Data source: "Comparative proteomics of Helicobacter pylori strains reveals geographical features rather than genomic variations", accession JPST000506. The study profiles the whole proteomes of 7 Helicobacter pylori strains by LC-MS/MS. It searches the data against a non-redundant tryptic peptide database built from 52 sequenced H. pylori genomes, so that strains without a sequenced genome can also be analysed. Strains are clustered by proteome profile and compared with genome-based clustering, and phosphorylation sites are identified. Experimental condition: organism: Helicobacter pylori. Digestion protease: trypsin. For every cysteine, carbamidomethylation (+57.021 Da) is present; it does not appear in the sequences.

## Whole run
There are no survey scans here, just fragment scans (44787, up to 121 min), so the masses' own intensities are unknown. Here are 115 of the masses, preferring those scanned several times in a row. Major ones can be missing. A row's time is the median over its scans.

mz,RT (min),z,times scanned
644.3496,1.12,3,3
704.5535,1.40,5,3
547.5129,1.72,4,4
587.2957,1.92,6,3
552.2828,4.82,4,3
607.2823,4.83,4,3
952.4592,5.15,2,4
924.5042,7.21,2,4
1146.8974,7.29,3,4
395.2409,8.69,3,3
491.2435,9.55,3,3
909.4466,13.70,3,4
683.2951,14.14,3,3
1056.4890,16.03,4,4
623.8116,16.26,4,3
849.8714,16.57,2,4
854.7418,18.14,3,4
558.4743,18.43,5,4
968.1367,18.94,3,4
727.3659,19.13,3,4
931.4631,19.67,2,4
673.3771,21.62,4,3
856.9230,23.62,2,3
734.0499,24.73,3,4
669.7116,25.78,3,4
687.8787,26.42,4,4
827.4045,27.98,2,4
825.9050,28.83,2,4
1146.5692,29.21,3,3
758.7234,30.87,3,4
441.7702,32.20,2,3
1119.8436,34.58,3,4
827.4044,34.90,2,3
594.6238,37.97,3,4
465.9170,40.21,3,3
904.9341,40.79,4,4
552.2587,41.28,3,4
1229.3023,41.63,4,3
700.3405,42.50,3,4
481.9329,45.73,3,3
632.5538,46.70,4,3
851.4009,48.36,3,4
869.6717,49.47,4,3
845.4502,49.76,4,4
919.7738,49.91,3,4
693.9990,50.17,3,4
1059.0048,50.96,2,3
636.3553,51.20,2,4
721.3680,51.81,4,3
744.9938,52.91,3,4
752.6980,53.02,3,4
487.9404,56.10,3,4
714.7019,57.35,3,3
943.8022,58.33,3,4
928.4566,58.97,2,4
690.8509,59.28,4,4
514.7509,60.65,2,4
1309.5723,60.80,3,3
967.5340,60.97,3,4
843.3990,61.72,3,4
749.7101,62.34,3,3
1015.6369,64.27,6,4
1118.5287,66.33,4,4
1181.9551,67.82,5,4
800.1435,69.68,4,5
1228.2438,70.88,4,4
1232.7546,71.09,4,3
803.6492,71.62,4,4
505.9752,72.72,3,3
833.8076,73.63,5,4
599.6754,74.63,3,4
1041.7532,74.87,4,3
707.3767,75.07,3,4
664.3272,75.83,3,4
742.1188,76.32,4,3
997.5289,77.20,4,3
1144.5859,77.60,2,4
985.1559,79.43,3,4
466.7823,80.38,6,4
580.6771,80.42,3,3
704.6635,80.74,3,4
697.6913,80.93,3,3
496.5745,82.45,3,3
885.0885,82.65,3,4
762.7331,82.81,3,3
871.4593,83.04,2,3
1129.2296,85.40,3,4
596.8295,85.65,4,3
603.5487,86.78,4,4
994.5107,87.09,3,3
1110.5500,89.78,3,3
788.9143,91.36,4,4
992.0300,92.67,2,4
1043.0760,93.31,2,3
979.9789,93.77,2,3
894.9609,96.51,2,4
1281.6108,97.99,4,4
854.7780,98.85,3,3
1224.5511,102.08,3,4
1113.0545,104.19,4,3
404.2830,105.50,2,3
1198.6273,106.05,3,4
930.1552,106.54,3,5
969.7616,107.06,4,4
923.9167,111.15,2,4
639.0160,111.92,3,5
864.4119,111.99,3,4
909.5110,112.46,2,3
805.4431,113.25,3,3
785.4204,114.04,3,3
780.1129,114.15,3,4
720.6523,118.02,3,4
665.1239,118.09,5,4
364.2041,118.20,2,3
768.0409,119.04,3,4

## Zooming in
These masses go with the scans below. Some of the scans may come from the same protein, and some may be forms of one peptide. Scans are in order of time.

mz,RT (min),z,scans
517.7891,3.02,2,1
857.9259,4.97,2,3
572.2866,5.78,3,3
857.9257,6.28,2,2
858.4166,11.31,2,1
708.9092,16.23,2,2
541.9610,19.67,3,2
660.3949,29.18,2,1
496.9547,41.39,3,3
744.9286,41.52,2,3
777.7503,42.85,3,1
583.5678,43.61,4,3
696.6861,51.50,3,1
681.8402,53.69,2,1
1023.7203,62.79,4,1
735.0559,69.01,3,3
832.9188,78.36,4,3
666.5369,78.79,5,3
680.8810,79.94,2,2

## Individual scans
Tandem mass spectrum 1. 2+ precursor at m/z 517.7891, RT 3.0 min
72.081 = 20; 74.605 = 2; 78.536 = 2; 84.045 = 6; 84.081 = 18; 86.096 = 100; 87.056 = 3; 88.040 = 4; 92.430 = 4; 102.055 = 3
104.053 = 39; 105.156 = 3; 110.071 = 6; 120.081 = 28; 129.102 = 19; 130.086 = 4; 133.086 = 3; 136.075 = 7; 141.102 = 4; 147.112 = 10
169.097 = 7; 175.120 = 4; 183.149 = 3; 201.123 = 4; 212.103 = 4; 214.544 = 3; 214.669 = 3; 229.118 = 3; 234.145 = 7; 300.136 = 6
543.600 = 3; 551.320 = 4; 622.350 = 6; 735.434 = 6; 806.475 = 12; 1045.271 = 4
Peak assignments: y1 147.11, y2 234.15, y5 551.32, y6 622.35, y7 735.43, y8 806.48, b3 300.14, y1-H2O 129.10, y1-NH3 130.09, internal PA-CO 141.10, internal PA 169.10, imm. K-NH3 84.08, imm. L/I 86.10, imm. M 104.05, imm. F 120.08
Best hit: MPAIAGLFSK
Assignment confidence: confident

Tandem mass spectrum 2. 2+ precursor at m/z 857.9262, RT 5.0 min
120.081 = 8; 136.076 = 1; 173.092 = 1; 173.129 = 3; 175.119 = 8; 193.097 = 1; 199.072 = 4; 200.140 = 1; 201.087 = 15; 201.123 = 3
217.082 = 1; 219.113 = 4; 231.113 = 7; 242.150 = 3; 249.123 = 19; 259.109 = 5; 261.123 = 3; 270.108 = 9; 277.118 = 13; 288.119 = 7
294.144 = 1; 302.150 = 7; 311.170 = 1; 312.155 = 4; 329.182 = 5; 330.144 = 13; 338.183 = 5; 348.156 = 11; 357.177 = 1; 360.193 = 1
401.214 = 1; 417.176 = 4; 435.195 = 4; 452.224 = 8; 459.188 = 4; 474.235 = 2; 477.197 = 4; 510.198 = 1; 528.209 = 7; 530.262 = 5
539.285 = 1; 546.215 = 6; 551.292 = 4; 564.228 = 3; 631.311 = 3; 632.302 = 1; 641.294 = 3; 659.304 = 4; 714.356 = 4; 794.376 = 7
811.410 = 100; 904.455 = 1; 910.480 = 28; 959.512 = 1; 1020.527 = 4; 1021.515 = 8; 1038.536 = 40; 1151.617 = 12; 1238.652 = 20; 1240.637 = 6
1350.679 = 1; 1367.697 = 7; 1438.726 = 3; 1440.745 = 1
Peak assignments: y1 175.12, y2 338.18, y3 452.22, y4 551.29, y5 714.36, y6 811.41, y7 910.48, y8 1038.54, y9 1151.62, y10 1238.65, y11 1367.70, y12 1438.73, b2 277.12, b3 348.16, b4 477.20, b5 564.23, y3-NH3 435.20, y6-NH3 794.38, y8-NH3 1021.52, y11-NH3 1350.68, b2-H2O 259.11, b3-H2O 330.14, b4-H2O 459.19, b5-H2O 546.22, b6-H2O 659.30, a2 249.12, internal AE-CO 173.09, internal SI-CO 173.13, internal ES-H2O 199.07, internal AE 201.09, internal SI 201.12, internal ES 217.08, internal FA 219.11, internal IQ 242.15, internal PY 261.12, internal AES-H2O 270.11, internal AES 288.12, internal SIQ-H2O 311.17, internal SIQ 329.18, internal VPY 360.19, internal PYVN 474.24, imm. F 120.08, imm. Y 136.08
Best hit: EFAESIQVPYVNYR
Assignment confidence: confident

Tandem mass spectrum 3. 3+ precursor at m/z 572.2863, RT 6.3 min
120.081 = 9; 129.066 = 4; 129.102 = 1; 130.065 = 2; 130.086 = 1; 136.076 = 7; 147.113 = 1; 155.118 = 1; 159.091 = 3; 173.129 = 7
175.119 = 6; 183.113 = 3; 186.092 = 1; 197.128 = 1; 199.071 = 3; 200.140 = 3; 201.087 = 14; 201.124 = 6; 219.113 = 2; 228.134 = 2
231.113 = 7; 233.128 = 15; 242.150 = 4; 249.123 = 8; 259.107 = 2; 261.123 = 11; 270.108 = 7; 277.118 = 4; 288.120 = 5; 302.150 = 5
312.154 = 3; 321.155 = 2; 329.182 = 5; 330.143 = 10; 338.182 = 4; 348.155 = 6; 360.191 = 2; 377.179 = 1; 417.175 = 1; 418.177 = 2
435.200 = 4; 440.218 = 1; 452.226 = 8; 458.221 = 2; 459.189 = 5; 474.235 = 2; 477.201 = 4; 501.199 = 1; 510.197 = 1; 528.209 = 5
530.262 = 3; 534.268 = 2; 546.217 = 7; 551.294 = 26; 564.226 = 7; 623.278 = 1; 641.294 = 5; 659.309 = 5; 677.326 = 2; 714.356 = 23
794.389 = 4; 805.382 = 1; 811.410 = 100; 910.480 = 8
The same neutral mass as scan 2, at another charge. The peaks in common include that scan's b5, y1, y2, y3, y4, y5, y6 and y7.
Peak assignments: y1 175.12, y2 338.18, y3 452.23, y4 551.29, y5 714.36, y6 811.41, y7 910.48, b2 277.12, b3 348.16, b4 477.20, b5 564.23, b7 805.38, y2-NH3 321.16, y3-NH3 435.20, y4-NH3 534.27, y6-NH3 794.39, b2-H2O 259.11, b3-H2O 330.14, b4-H2O 459.19, b5-H2O 546.22, b6-H2O 659.31, a2 249.12, internal SI-CO 173.13, internal SI-H2O 183.11, internal VP 197.13, internal QV-CO 200.14, internal AE 201.09, internal SI 201.12, internal FA 219.11, internal QV 228.13, internal PY-CO 233.13, internal IQ 242.15, internal PY 261.12, internal AES-H2O 270.11, internal AES 288.12, internal SIQ 329.18, internal VPY 360.19, internal YVN 377.18, internal PYVN 474.24, imm. F 120.08, imm. Y 136.08
Best hit: EFAESIQVPYVNYR
Assignment confidence: confident

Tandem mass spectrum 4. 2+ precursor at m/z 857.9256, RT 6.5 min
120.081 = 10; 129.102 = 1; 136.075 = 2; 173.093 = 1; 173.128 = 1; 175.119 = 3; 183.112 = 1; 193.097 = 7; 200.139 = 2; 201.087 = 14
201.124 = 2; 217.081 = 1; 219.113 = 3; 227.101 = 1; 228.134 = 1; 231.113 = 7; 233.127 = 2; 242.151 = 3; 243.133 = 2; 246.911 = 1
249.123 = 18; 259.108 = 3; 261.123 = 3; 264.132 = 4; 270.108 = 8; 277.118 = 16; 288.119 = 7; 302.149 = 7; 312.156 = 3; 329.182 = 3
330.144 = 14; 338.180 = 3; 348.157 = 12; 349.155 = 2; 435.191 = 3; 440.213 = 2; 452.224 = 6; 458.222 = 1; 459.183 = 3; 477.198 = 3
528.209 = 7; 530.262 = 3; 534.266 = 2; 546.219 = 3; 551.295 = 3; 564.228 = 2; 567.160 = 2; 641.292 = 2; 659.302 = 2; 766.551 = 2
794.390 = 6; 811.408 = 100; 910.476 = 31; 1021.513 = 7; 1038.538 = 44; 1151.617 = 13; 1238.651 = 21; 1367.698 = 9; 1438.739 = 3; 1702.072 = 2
The same neutral mass as scan 3, in a different charge state and at about the same time. Recurring here: that scan's b4, b5, y1, y2, y3, y4, y6 and y7.
Peak assignments: y1 175.12, y2 338.18, y3 452.22, y4 551.30, y6 811.41, y7 910.48, y8 1038.54, y9 1151.62, y10 1238.65, y11 1367.70, y12 1438.74, b2 277.12, b3 348.16, b4 477.20, b5 564.23, y3-NH3 435.19, y4-NH3 534.27, y6-NH3 794.39, y8-NH3 1021.51, b2-H2O 259.11, b3-H2O 330.14, b4-H2O 459.18, b5-H2O 546.22, b6-H2O 659.30, a2 249.12, internal AE-CO 173.09, internal SI-CO 173.13, internal SI-H2O 183.11, internal QV-CO 200.14, internal AE 201.09, internal SI 201.12, internal ES 217.08, internal FA 219.11, internal QV 228.13, internal PY-CO 233.13, internal IQ 242.15, internal PY 261.12, internal AES-H2O 270.11, internal AES 288.12, internal SIQ 329.18, internal ESIQ 458.22, imm. F 120.08, imm. Y 136.08
Best hit: EFAESIQVPYVNYR
Assignment confidence: confident

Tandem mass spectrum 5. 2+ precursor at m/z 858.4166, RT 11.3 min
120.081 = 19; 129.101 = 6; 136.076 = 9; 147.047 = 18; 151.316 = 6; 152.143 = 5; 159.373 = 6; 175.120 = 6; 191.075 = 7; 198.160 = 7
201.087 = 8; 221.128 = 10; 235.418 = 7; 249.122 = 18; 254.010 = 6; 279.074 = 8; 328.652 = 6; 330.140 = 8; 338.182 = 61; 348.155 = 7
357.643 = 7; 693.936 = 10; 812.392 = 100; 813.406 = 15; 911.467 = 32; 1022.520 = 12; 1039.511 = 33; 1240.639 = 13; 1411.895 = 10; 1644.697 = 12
Compared with scan 2, this peptide measures about 0.98 Da heavier. Shared peaks include that scan's b3, y1 and y2. Shifted by that mass: that scan's y6 to 812.39, y7 to 911.47, y8 to 1039.51.
Peak assignments: y1 175.12, y2 338.18, y6 812.39, y7 911.47, y8 1039.51, b3 348.16, b3-H2O 330.14, a2 249.12, internal AE 201.09, imm. F 120.08, imm. Y 136.08
Best hit: EFAESIQVPYVN[+0.9840]YR
Assignment confidence: fairly confident

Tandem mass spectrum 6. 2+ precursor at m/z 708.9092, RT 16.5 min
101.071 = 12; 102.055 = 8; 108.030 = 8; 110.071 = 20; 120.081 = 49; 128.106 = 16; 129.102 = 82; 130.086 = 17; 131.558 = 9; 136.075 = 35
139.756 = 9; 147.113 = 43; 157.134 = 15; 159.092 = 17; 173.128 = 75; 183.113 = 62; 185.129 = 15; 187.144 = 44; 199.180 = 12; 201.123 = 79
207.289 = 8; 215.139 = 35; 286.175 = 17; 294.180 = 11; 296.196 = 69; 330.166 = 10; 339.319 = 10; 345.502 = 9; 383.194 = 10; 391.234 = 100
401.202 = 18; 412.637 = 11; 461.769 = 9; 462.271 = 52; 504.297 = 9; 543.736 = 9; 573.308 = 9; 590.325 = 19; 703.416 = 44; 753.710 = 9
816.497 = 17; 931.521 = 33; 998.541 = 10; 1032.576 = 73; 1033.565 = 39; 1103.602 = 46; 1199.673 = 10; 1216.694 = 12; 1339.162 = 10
Peak assignments: y1 147.11, y2 294.18, y3 391.23, y4 462.27, y5 590.33, y6 703.42, y7 816.50, y8 931.52, y9 1032.58, y10 1103.60, y11 1216.69, b2 201.12, y1-H2O 129.10, y1-NH3 130.09, y5-NH3 573.31, y11-NH3 1199.67, b2-H2O 183.11, b3-H2O 296.20, a2 173.13, internal LA-CO 157.13, internal LA 185.13, internal TL-CO 187.14, internal TL 215.14, internal TLA 286.18, internal TDI 330.17, internal LATD 401.20, imm. Q 101.07, imm. F 120.08
Best hit: VTLATDIIQAPFK
Assignment confidence: confident

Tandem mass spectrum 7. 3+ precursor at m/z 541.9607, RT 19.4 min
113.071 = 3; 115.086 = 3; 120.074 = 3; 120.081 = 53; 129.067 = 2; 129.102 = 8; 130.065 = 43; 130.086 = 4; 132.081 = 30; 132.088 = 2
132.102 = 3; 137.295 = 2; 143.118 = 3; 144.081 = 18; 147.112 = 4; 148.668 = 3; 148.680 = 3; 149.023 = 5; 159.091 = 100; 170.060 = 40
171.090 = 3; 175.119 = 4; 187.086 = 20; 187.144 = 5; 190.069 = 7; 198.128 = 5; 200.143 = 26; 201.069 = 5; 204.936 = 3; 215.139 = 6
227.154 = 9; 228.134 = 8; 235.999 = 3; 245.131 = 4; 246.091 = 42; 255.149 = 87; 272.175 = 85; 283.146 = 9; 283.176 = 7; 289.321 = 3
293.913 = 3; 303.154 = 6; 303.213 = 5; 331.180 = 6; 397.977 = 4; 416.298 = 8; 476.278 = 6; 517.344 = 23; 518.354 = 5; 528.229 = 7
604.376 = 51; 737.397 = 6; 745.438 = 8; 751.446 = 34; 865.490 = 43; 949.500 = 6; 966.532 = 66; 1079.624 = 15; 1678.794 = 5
Peak assignments: y1 147.11, y2 303.21, y3 416.30, y4 517.34, y5 604.38, y6 751.45, y7 865.49, y8 966.53, y9 1079.62, y1-H2O 129.10, y1-NH3 130.09, y8-NH3 949.50, a2 272.18, internal LT-CO 187.14, internal LT 215.14, internal LGG 228.13, internal ML 245.13, internal GGM 246.09, imm. F 120.08, imm. W 159.09
Best hit: WLGGMLTNFSTIRK
Assignment confidence: confident

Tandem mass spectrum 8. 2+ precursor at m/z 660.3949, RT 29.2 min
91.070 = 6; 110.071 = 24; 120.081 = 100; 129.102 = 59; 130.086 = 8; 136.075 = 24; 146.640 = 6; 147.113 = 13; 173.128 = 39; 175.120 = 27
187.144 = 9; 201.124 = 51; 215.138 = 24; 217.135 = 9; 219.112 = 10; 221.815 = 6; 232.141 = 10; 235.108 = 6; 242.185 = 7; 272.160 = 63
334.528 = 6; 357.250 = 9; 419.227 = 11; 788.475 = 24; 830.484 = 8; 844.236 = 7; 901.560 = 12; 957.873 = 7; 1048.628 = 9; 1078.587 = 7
Peak assignments: y1 175.12, y6 788.48, y7 901.56, y8 1048.63, b2 201.12, b3 272.16, b4 419.23, a2 173.13, internal AF 219.11, internal LK 242.19, imm. F 120.08
Best hit: SLAFLKPLFQR
Assignment confidence: confident

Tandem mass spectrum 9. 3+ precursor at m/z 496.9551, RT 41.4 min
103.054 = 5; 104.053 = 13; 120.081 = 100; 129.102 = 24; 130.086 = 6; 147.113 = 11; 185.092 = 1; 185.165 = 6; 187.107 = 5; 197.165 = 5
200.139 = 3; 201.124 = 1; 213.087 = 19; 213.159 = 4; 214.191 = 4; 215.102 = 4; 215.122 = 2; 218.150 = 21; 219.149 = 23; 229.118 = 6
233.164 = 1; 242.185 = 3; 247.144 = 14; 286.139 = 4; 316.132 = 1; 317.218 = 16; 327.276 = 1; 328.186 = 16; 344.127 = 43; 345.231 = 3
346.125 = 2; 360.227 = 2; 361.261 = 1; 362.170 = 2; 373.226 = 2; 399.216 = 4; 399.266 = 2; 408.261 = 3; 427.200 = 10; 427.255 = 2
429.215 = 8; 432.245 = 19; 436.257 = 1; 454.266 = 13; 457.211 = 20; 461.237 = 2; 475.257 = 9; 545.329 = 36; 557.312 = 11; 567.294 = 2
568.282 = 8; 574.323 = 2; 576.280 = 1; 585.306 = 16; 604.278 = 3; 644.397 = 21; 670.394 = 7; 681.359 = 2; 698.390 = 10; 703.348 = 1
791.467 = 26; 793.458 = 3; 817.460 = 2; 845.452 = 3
Peak assignments: y1 147.11, y2 218.15, y3 317.22, y4 432.25, y5 545.33, y6 644.40, y7 791.47, b2 242.19, b4 454.27, b5 585.31, b6 698.39, b7 845.45, y1-H2O 129.10, y1-NH3 130.09, y2-H2O 200.14, y2-NH3 201.12, b4-H2O 436.26, b5-H2O 567.29, b5-NH3 568.28, b6-NH3 681.36, a2 214.19, a5 557.31, a6 670.39, a7 817.46, internal PD-CO 185.09, internal VI-CO 185.17, internal DV-CO 187.11, internal PD 213.09, internal VI 213.16, internal DV 215.10, internal FV-CO 219.15, internal ID 229.12, internal FV 247.14, internal DVA 286.14, internal VID 328.19, internal PDM 344.13, internal IFV 360.23, internal VIDV 427.26, internal IPDM 457.21, internal FVID 475.26, internal PDMIF 604.28, internal PDMIFV 703.35, imm. M 104.05, imm. F 120.08
Best hit: KIPDMIFVIDVAK
Assignment confidence: confident

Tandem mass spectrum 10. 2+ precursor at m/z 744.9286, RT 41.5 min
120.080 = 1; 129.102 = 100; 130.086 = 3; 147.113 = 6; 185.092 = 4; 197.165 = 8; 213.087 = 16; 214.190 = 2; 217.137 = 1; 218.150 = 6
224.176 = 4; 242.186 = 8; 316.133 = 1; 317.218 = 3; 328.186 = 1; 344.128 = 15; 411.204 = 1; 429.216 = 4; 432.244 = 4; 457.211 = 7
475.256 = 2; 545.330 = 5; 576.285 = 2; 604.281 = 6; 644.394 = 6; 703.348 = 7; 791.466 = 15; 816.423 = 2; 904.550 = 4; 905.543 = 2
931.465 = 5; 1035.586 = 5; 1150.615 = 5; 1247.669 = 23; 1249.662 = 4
Same neutral mass as scan 9, in a different charge state and at about the same time. Recurring here: that scan's b2, y1, y2, y3, y4, y5, y6 and y7.
Peak assignments: y1 147.11, y2 218.15, y3 317.22, y4 432.24, y5 545.33, y6 644.39, y7 791.47, y8 904.55, y9 1035.59, y10 1150.62, y11 1247.67, b2 242.19, y1-H2O 129.10, y1-NH3 130.09, b2-H2O 224.18, a2 214.19, internal VID 328.19, internal PDM 344.13, internal IPDM 457.21, internal FVID 475.26, internal PDMIF 604.28, internal PDMIFV 703.35, imm. F 120.08
Best hit: KIPDMIFVIDVAK
Assignment confidence: confident

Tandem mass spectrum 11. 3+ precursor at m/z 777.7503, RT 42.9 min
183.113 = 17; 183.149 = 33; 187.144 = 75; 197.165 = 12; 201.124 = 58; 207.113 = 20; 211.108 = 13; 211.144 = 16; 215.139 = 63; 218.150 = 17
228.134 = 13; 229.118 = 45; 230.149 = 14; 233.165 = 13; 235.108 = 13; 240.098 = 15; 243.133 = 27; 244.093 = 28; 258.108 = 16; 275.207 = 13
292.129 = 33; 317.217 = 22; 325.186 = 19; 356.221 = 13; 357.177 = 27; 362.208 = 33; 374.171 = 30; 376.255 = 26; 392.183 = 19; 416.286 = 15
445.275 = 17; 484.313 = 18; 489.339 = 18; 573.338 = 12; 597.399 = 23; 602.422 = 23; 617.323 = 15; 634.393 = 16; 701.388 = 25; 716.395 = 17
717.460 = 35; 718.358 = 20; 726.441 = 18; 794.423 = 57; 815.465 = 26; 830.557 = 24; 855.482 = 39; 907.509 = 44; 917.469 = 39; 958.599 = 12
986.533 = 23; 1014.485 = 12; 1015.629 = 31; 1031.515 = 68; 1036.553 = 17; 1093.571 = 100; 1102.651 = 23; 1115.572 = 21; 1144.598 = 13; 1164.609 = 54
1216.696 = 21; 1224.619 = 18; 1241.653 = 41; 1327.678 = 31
Peak assignments: y2 275.21, y3 376.26, y4 489.34, y5 602.42, y6 717.46, y8 958.60, y9 1015.63, y10 1102.65, y11 1216.70, b4 484.31, b5 597.40, b6 726.44, b7 855.48, b8 986.53, b9 1115.57, y18-H2O++ 1036.55, y19-NH3++ 1093.57, internal LEI 356.22, internal QID 357.18
Best hit: KLEIIEEMENSGQIDLLTKK
Assignment confidence: fairly confident
Probable second peptide in the scan: EVYAGEICAFVGLK [z=2] - b2 229.12, y3 317.22, b3 392.18, y4 416.29, y6 634.39, y7 794.42, y8 907.51, y11 1164.61, y12 1327.68

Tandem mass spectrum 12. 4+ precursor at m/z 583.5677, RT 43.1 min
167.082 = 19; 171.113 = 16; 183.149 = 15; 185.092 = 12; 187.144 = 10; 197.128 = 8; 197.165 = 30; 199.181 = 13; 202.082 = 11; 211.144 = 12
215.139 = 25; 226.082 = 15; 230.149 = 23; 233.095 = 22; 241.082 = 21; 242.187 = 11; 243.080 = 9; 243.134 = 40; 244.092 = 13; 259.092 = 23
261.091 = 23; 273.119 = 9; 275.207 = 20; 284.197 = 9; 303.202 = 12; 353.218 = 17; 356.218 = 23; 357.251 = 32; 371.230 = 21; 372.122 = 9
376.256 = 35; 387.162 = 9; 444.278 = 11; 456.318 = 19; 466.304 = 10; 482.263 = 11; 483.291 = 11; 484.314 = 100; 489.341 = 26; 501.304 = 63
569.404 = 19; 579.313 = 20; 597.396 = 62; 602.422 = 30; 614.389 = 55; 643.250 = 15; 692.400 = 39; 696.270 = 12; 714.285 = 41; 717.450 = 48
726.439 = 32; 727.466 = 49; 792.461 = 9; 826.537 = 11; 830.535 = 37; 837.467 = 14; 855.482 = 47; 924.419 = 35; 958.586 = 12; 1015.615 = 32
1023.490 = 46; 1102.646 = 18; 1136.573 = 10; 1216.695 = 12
Same neutral mass as scan 11, at another charge and at about the same time. Recurring here: scan 11's y3, y4, y5, y6, y8, y9, y10 and y11.
Peak assignments: y2 275.21, y3 376.26, y4 489.34, y5 602.42, y6 717.45, y7 830.54, y8 958.59, y9 1015.62, y10 1102.65, y11 1216.70, b2 242.19, b3 371.23, b4 484.31, b5 597.40, b6 726.44, b7 855.48, b3-H2O 353.22, b4-H2O 466.30, b7-H2O 837.47, a4 456.32, a5 569.40, p-NH3++++ 579.31, internal SGQ 273.12, internal LEI 356.22, internal NSGQ 387.16
Best hit: KLEIIEEMENSGQIDLLTKK
Assignment confidence: confident

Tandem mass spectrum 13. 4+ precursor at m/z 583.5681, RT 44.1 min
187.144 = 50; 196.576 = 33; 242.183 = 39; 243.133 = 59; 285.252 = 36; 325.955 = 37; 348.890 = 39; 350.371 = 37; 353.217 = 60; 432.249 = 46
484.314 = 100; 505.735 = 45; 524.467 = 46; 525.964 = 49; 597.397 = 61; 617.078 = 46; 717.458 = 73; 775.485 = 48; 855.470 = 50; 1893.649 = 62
Same precursor as scan 12. Shared peaks include that scan's b2, b4, b5, b7 and y6.
Peak assignments: y6 717.46, b2 242.18, b4 484.31, b5 597.40, b7 855.47, b3-H2O 353.22
Best hit: KLEIIEEMENSGQIDLLTKK
Assignment confidence: fairly confident

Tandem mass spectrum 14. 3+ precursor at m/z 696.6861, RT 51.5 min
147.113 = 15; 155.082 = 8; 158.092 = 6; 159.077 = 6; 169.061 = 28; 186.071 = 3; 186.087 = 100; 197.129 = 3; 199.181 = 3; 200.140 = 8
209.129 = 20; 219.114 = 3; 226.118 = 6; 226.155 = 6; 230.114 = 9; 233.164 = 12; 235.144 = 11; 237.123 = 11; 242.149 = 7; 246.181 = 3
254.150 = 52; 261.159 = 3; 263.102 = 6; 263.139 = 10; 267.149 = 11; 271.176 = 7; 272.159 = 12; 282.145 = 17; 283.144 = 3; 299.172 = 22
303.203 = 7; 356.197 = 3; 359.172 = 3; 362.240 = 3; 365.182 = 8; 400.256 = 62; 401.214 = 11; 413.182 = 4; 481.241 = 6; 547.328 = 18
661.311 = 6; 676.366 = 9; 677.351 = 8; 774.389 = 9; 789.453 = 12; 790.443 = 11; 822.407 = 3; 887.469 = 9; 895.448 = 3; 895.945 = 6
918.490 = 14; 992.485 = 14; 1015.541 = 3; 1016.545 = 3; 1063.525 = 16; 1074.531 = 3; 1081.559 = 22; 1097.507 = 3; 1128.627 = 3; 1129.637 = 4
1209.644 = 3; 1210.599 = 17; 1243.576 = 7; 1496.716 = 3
Peak assignments: y1 147.11, y2 246.18, y3 303.20, y4 400.26, y5 547.33, y6 676.37, y7 789.45, y8 918.49, y9 1081.56, y10 1209.64, y15++ 895.45, b2 186.09, b3 299.17, b2-NH3 169.06, b3-NH3 282.15, a2 158.09, a3 271.18, internal PG 155.08, internal IF-CO 233.16, internal PGV 254.15, internal IF 261.16, internal FD 263.10
Best hit: ANIFFDGNKYELEFPGVK
Assignment confidence: confident

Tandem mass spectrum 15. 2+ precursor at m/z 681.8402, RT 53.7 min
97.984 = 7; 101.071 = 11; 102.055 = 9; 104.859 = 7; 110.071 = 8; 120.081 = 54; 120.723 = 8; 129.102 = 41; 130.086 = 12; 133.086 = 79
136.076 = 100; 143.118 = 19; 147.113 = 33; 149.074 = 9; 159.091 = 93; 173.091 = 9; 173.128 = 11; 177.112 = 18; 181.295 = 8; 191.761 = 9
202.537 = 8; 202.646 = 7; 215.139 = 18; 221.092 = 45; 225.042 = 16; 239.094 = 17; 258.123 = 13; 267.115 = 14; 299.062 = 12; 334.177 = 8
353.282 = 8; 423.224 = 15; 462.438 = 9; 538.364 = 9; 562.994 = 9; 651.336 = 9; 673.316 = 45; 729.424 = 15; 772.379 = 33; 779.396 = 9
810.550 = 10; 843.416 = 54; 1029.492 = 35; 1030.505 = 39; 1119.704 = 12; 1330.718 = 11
Peak assignments: y1 147.11, y3 423.22, y5 673.32, y6 772.38, y7 843.42, y8 1029.49, b2 221.09, b3 334.18, y1-H2O 129.10, y1-NH3 130.09, internal WA 258.12, imm. E 102.06, imm. F 120.08, imm. Y 136.08, imm. W 159.09
Best hit: YGIWAVSYFEK
Assignment confidence: confident

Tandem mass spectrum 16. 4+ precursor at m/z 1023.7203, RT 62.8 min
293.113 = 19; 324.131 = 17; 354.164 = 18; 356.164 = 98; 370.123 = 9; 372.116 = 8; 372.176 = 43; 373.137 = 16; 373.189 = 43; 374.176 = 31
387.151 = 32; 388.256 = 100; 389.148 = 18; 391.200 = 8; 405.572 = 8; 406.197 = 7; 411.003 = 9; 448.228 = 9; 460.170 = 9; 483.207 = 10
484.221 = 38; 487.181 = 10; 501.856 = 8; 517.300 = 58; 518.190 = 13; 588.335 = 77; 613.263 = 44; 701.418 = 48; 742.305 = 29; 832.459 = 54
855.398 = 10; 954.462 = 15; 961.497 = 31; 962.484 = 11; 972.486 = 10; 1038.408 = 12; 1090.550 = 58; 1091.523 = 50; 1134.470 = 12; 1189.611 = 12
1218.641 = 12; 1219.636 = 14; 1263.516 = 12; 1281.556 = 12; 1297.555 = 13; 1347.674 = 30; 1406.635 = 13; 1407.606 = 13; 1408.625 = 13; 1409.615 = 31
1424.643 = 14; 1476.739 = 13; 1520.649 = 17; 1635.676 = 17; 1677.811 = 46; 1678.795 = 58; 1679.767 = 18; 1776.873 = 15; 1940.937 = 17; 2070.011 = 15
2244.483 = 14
Peak assignments: y3 388.26, y4 517.30, y5 588.34, y6 701.42, y7 832.46, y8 961.50, y9 1090.55, y10 1218.64, y11 1347.67, y12 1476.74, b3 374.18, b8 972.49, b3-H2O 356.16, b4-H2O 484.22, b5-H2O 613.26, b6-H2O 742.31, b7-H2O 855.40, b8-H2O 954.46, internal EEI-H2O 354.16, internal EEI 372.18, internal NEE 373.14, internal LMQ 373.19, internal QEE 387.15, internal MQE 389.15, internal ENSE 460.17, internal NNEE 487.18, internal MQEE 518.19, y10 13C 1219.64
Best hit: ELMQEEIVH[+15.9949]ADENSEEIEFVNNEEKEEMLAEIQK
Assignment confidence: fairly confident

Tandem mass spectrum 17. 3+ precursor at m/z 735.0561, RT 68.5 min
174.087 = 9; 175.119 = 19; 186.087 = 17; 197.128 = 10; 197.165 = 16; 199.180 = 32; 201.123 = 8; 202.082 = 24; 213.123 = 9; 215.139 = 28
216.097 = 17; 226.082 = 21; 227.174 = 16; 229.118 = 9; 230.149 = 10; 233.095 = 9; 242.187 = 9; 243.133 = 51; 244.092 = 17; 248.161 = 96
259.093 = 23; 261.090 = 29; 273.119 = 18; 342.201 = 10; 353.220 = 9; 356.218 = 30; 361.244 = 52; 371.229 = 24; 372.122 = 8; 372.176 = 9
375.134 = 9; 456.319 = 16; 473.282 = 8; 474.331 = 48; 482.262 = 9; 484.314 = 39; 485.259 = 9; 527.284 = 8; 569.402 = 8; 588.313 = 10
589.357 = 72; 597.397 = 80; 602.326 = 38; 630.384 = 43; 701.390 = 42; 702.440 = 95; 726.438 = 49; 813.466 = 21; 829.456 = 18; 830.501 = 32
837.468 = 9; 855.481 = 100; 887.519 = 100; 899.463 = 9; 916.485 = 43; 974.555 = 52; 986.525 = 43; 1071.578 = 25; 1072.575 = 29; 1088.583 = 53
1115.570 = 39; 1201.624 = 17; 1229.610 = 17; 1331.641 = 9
Against scan 11, this peptide measures about 128.08 Da lighter. The peaks in common include scan 11's b4, b5, b6, b7, b8 and b9. Moved by the same mass: that scan's y5 to 474.33 (y4 here), y8 to 830.50 (y7 here), y10 to 974.56 (y9 here).
Peak assignments: y2 248.16, y3 361.24, y4 474.33, y5 589.36, y6 702.44, y7 830.50, y8 887.52, y9 974.56, y10 1088.58, b2 242.19, b3 371.23, b4 484.31, b5 597.40, b6 726.44, b7 855.48, b8 986.53, b9 1115.57, b10 1229.61, y2-H2O 230.15, y4-H2O 456.32, y7-NH3 813.47, y10-NH3 1071.58, y12-NH3 1331.64, b3-H2O 353.22, b7-H2O 837.47, b8-NH3++ 485.26, a5 569.40, internal NS-CO 174.09, internal GQ 186.09, internal LT-H2O 197.13, internal II-CO 199.18, internal ID-CO 201.12, internal NS 202.08, internal LT 215.14, internal EN-CO 216.10, internal EN-H2O 226.08, internal II 227.17, internal ID 229.12, internal EM-CO 233.10, internal LE 243.13, internal EN 244.09, internal EE 259.09, internal EM 261.09, internal SGQ 273.12, internal IDL 342.20, internal LEI 356.22, internal IEE 372.18, internal MEN 375.13, y10-NH3 13C 1072.58
Best hit: KLEIIEEMENSGQIDLLTK
Assignment confidence: confident

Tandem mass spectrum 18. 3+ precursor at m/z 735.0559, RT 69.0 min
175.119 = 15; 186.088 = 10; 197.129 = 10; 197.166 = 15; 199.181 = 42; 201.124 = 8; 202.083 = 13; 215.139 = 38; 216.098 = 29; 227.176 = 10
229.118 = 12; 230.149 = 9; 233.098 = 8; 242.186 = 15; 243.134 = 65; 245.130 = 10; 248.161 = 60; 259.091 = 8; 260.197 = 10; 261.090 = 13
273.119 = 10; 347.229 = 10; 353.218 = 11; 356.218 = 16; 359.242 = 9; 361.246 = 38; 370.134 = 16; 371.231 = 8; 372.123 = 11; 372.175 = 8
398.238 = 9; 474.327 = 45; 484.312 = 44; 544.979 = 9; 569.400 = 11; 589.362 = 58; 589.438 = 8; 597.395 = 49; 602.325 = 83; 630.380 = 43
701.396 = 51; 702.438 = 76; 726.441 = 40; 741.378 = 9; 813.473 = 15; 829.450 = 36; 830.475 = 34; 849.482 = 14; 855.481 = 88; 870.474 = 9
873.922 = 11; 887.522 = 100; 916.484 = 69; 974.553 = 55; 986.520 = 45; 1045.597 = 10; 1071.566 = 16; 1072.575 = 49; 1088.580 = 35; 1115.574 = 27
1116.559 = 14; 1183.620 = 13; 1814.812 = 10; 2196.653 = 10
The same precursor as scan 17. The peaks in common include scan 17's y2, y3, y4, y5, y6, y8, y9 and y10.
Peak assignments: y2 248.16, y3 361.25, y4 474.33, y5 589.36, y6 702.44, y8 887.52, y9 974.55, y10 1088.58, b2 242.19, b3 371.23, b4 484.31, b5 597.40, b6 726.44, b7 855.48, b8 986.52, b9 1115.57, y2-H2O 230.15, y7-NH3 813.47, y10-NH3 1071.57, b3-H2O 353.22, a5 569.40, internal GQ 186.09, internal LT-H2O 197.13, internal II-CO 199.18, internal ID-CO 201.12, internal NS 202.08, internal LT 215.14, internal II 227.18, internal ID 229.12, internal EM-CO 233.10, internal LE 243.13, internal EE 259.09, internal EM 261.09, internal SGQ 273.12, internal LEI 356.22, internal IEE 372.18
Best hit: KLEIIEEMENSGQIDLLTK
Assignment confidence: confident

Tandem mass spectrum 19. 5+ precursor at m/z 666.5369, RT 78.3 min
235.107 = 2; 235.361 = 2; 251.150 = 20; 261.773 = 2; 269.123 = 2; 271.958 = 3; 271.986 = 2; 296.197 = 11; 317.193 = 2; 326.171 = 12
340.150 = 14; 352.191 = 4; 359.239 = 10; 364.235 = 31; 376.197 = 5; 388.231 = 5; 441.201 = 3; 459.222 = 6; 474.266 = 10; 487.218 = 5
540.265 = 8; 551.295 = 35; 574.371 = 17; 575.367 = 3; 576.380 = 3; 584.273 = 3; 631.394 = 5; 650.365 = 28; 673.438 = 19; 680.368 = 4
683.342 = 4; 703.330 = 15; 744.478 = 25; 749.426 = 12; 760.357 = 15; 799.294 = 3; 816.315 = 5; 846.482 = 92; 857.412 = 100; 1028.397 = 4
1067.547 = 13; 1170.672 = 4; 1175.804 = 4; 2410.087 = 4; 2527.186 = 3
Peak assignments: y3 359.24, y4 474.27, y6 703.33, y7 760.36, y8 857.41, y10 1067.55, b2 251.15, b3 364.24, b5 574.37, b6 673.44, b7 744.48, internal PGN 269.12, internal PLD 326.17, internal PDLVD 540.27
Best hit: LHIPIVAPLDTNCDPDLVDYPIPGNDDAIR
Assignment confidence: fairly confident

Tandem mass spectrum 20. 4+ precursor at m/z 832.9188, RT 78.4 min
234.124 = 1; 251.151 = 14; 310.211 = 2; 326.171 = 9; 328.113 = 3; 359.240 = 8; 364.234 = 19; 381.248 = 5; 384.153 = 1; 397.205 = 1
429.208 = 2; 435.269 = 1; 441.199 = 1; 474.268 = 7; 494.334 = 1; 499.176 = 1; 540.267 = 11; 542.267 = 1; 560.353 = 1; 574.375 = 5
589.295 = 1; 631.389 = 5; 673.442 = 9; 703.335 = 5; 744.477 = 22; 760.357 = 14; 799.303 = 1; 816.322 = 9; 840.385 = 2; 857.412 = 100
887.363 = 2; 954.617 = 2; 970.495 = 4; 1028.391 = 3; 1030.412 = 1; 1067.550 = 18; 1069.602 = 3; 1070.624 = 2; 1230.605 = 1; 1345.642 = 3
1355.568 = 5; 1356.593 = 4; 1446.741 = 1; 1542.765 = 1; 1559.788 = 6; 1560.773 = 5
Same neutral mass as scan 19, in a different charge state and at about the same time. Shared peaks include that scan's b6, b7, y3, y4, y6, y7, y8 and y10.
Peak assignments: y3 359.24, y4 474.27, y5 589.30, y6 703.34, y7 760.36, y8 857.41, y8++ 429.21, y9 970.50, y10 1067.55, y11 1230.61, y12 1345.64, b2 251.15, b3 364.23, b5 574.38, b6 673.44, b7 744.48, b9 954.62, b14 1559.79, y8-NH3 840.39, b14-NH3 1542.77, internal PIV 310.21, internal PLD 326.17, internal DPD 328.11, internal PIVA 381.25, internal PGND 384.15, internal DPDL 441.20, internal PGNDD 499.18, internal PDLVD 540.27
Best hit: LHIPIVAPLDTNCDPDLVDYPIPGNDDAIR
Assignment confidence: confident

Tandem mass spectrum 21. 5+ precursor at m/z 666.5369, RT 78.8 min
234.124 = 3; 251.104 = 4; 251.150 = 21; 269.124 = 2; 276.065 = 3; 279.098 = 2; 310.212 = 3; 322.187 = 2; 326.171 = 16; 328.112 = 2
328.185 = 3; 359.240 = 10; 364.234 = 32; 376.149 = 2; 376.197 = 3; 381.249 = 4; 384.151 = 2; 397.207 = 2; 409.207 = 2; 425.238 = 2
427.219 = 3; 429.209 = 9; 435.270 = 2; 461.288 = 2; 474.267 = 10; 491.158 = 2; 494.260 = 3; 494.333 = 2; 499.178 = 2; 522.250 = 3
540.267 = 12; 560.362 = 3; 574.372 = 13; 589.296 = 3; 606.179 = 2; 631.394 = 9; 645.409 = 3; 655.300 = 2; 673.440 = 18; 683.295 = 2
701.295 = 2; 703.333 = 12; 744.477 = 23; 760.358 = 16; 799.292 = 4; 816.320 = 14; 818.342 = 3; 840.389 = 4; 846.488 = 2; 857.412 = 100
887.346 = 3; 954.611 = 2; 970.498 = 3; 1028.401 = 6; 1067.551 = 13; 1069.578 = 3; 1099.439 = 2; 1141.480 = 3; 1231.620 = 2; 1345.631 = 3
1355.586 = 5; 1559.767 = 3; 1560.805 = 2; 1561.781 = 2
Same precursor as scan 19. Recurring here: that scan's b6, b7, y3, y4, y6, y7, y8 and y10.
Peak assignments: y3 359.24, y4 474.27, y5 589.30, y6 703.33, y7 760.36, y8 857.41, y8++ 429.21, y9 970.50, y10 1067.55, y12 1345.63, b2 251.15, b3 364.23, b4 461.29, b5 574.37, b6 673.44, b7 744.48, b9 954.61, y8-NH3 840.39, internal DY-CO 251.10, internal PGN 269.12, internal CD 276.07, internal DY 279.10, internal PIV 310.21, internal PLD 326.17, internal DPD 328.11, internal DLV 328.19, internal DYP 376.15, internal PIVA 381.25, internal PGND 384.15, internal APLD 397.21, internal PDLV 425.24, internal PLDT 427.22, internal DTNC 491.16, internal PGNDD 499.18, internal PDLVD 540.27, internal PLDTNC 701.30
Best hit: LHIPIVAPLDTNCDPDLVDYPIPGNDDAIR
Assignment confidence: confident

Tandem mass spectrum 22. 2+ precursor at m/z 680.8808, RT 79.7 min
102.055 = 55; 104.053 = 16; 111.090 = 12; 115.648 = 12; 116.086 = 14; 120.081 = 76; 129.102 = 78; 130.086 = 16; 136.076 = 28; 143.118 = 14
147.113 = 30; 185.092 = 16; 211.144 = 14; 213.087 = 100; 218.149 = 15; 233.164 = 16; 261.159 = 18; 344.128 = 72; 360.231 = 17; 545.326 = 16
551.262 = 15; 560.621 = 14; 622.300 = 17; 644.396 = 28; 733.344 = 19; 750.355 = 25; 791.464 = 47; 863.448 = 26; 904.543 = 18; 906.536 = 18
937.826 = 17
Compared with scan 10, the neutral mass is about 128.10 Da lighter. Shared peaks include that scan's y1, y2, y5, y6, y7 and y8.
Peak assignments: y1 147.11, y2 218.15, y5 545.33, y6 644.40, y7 791.46, y8 904.54, b2 211.14, y1-H2O 129.10, y1-NH3 130.09, internal PDM 344.13, imm. M 104.05, imm. F 120.08
Best hit: IPDMIFVIDVAK
Assignment confidence: confident

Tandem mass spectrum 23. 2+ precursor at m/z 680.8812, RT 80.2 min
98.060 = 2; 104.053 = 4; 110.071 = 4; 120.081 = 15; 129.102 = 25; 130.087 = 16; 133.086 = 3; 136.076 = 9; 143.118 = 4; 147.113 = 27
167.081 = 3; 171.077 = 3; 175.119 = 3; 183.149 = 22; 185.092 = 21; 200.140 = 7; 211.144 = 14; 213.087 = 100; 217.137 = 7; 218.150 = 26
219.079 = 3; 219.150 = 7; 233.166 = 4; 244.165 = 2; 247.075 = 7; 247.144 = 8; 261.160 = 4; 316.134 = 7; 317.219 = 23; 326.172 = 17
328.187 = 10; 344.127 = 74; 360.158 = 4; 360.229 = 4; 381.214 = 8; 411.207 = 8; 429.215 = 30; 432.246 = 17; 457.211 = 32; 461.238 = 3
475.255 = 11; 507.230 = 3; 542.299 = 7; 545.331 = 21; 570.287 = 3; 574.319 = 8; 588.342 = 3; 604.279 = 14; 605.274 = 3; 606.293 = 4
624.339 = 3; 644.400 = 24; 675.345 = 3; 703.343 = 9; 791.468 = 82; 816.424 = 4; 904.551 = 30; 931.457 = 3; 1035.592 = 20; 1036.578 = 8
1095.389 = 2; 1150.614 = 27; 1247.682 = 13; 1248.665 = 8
The same precursor as scan 22. Shared peaks include scan 22's b2, y1, y2, y5, y6, y7 and y8.
Peak assignments: y1 147.11, y2 218.15, y3 317.22, y4 432.25, y5 545.33, y6 644.40, y7 791.47, y8 904.55, y9 1035.59, y10 1150.61, y11 1247.68, y11++ 624.34, b2 211.14, b3 326.17, b4 457.21, b7 816.42, y1-H2O 129.10, y1-NH3 130.09, y2-H2O 200.14, a2 183.15, a4 429.22, internal PD-CO 185.09, internal PD 213.09, internal DM-CO 219.08, internal FV-CO 219.15, internal IF-CO 233.17, internal DM 247.08, internal FV 247.14, internal IF 261.16, internal VID 328.19, internal PDM 344.13, internal DMI 360.16, internal IFV 360.23, internal FVID 475.26, internal DMIF 507.23, internal PDMIF 604.28, imm. M 104.05, imm. F 120.08
Best hit: IPDMIFVIDVAK
Assignment confidence: confident

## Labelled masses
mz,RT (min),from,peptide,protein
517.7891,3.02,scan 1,MPAIAGLFSK,YhdP central domain-containing protein (A0A496JHZ4)
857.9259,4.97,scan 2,EFAESIQVPYVNYR,rpsB
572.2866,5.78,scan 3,EFAESIQVPYVNYR,rpsB
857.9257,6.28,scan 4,EFAESIQVPYVNYR,rpsB
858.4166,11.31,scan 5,EFAESIQVPYVN[+0.9840]YR,rpsB
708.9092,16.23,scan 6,VTLATDIIQAPFK,a variant or close relative of YhdP central domain-containing protein (A0A496JHZ4)
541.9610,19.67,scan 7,WLGGMLTNFSTIRK,rpsB
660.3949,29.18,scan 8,SLAFLKPLFQR,YhdP central domain-containing protein (A0A496JHZ4)
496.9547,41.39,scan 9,KIPDMIFVIDVAK,rpsB
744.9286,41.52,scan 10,KIPDMIFVIDVAK,rpsB
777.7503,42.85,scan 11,KLEIIEEMENSGQIDLLTKK,rpsB
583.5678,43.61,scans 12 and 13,KLEIIEEMENSGQIDLLTKK,rpsB
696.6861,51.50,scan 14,ANIFFDGNKYELEFPGVK,YhdP central domain-containing protein (A0A496JHZ4)
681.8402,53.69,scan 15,YGIWAVSYFEK,YhdP central domain-containing protein (A0A496JHZ4)
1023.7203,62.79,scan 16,ELMQEEIVH[+15.9949]ADENSEEIEFVNNEEKEEMLAEIQK,a variant or close relative of rpsB
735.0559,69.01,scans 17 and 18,KLEIIEEMENSGQIDLLTK,rpsB
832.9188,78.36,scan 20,LHIPIVAPLDTNCDPDLVDYPIPGNDDAIR,rpsB
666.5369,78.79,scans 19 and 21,LHIPIVAPLDTNCDPDLVDYPIPGNDDAIR,rpsB
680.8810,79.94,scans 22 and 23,IPDMIFVIDVAK,rpsB

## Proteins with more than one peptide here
- Scans 1, 6, 8, 14 and 15: 5 peptides of YhdP central domain-containing protein (DD776_03245, A0A496JHZ4) or of its close relatives.
- Scans 2, 3, 4, 5, 7, 9, 10, 11, 12, 13, 16, 17, 18, 19, 20, 21, 22 and 23: 8 peptides of Small ribosomal subunit protein uS2 (rpsB, P56009) or of its close relatives.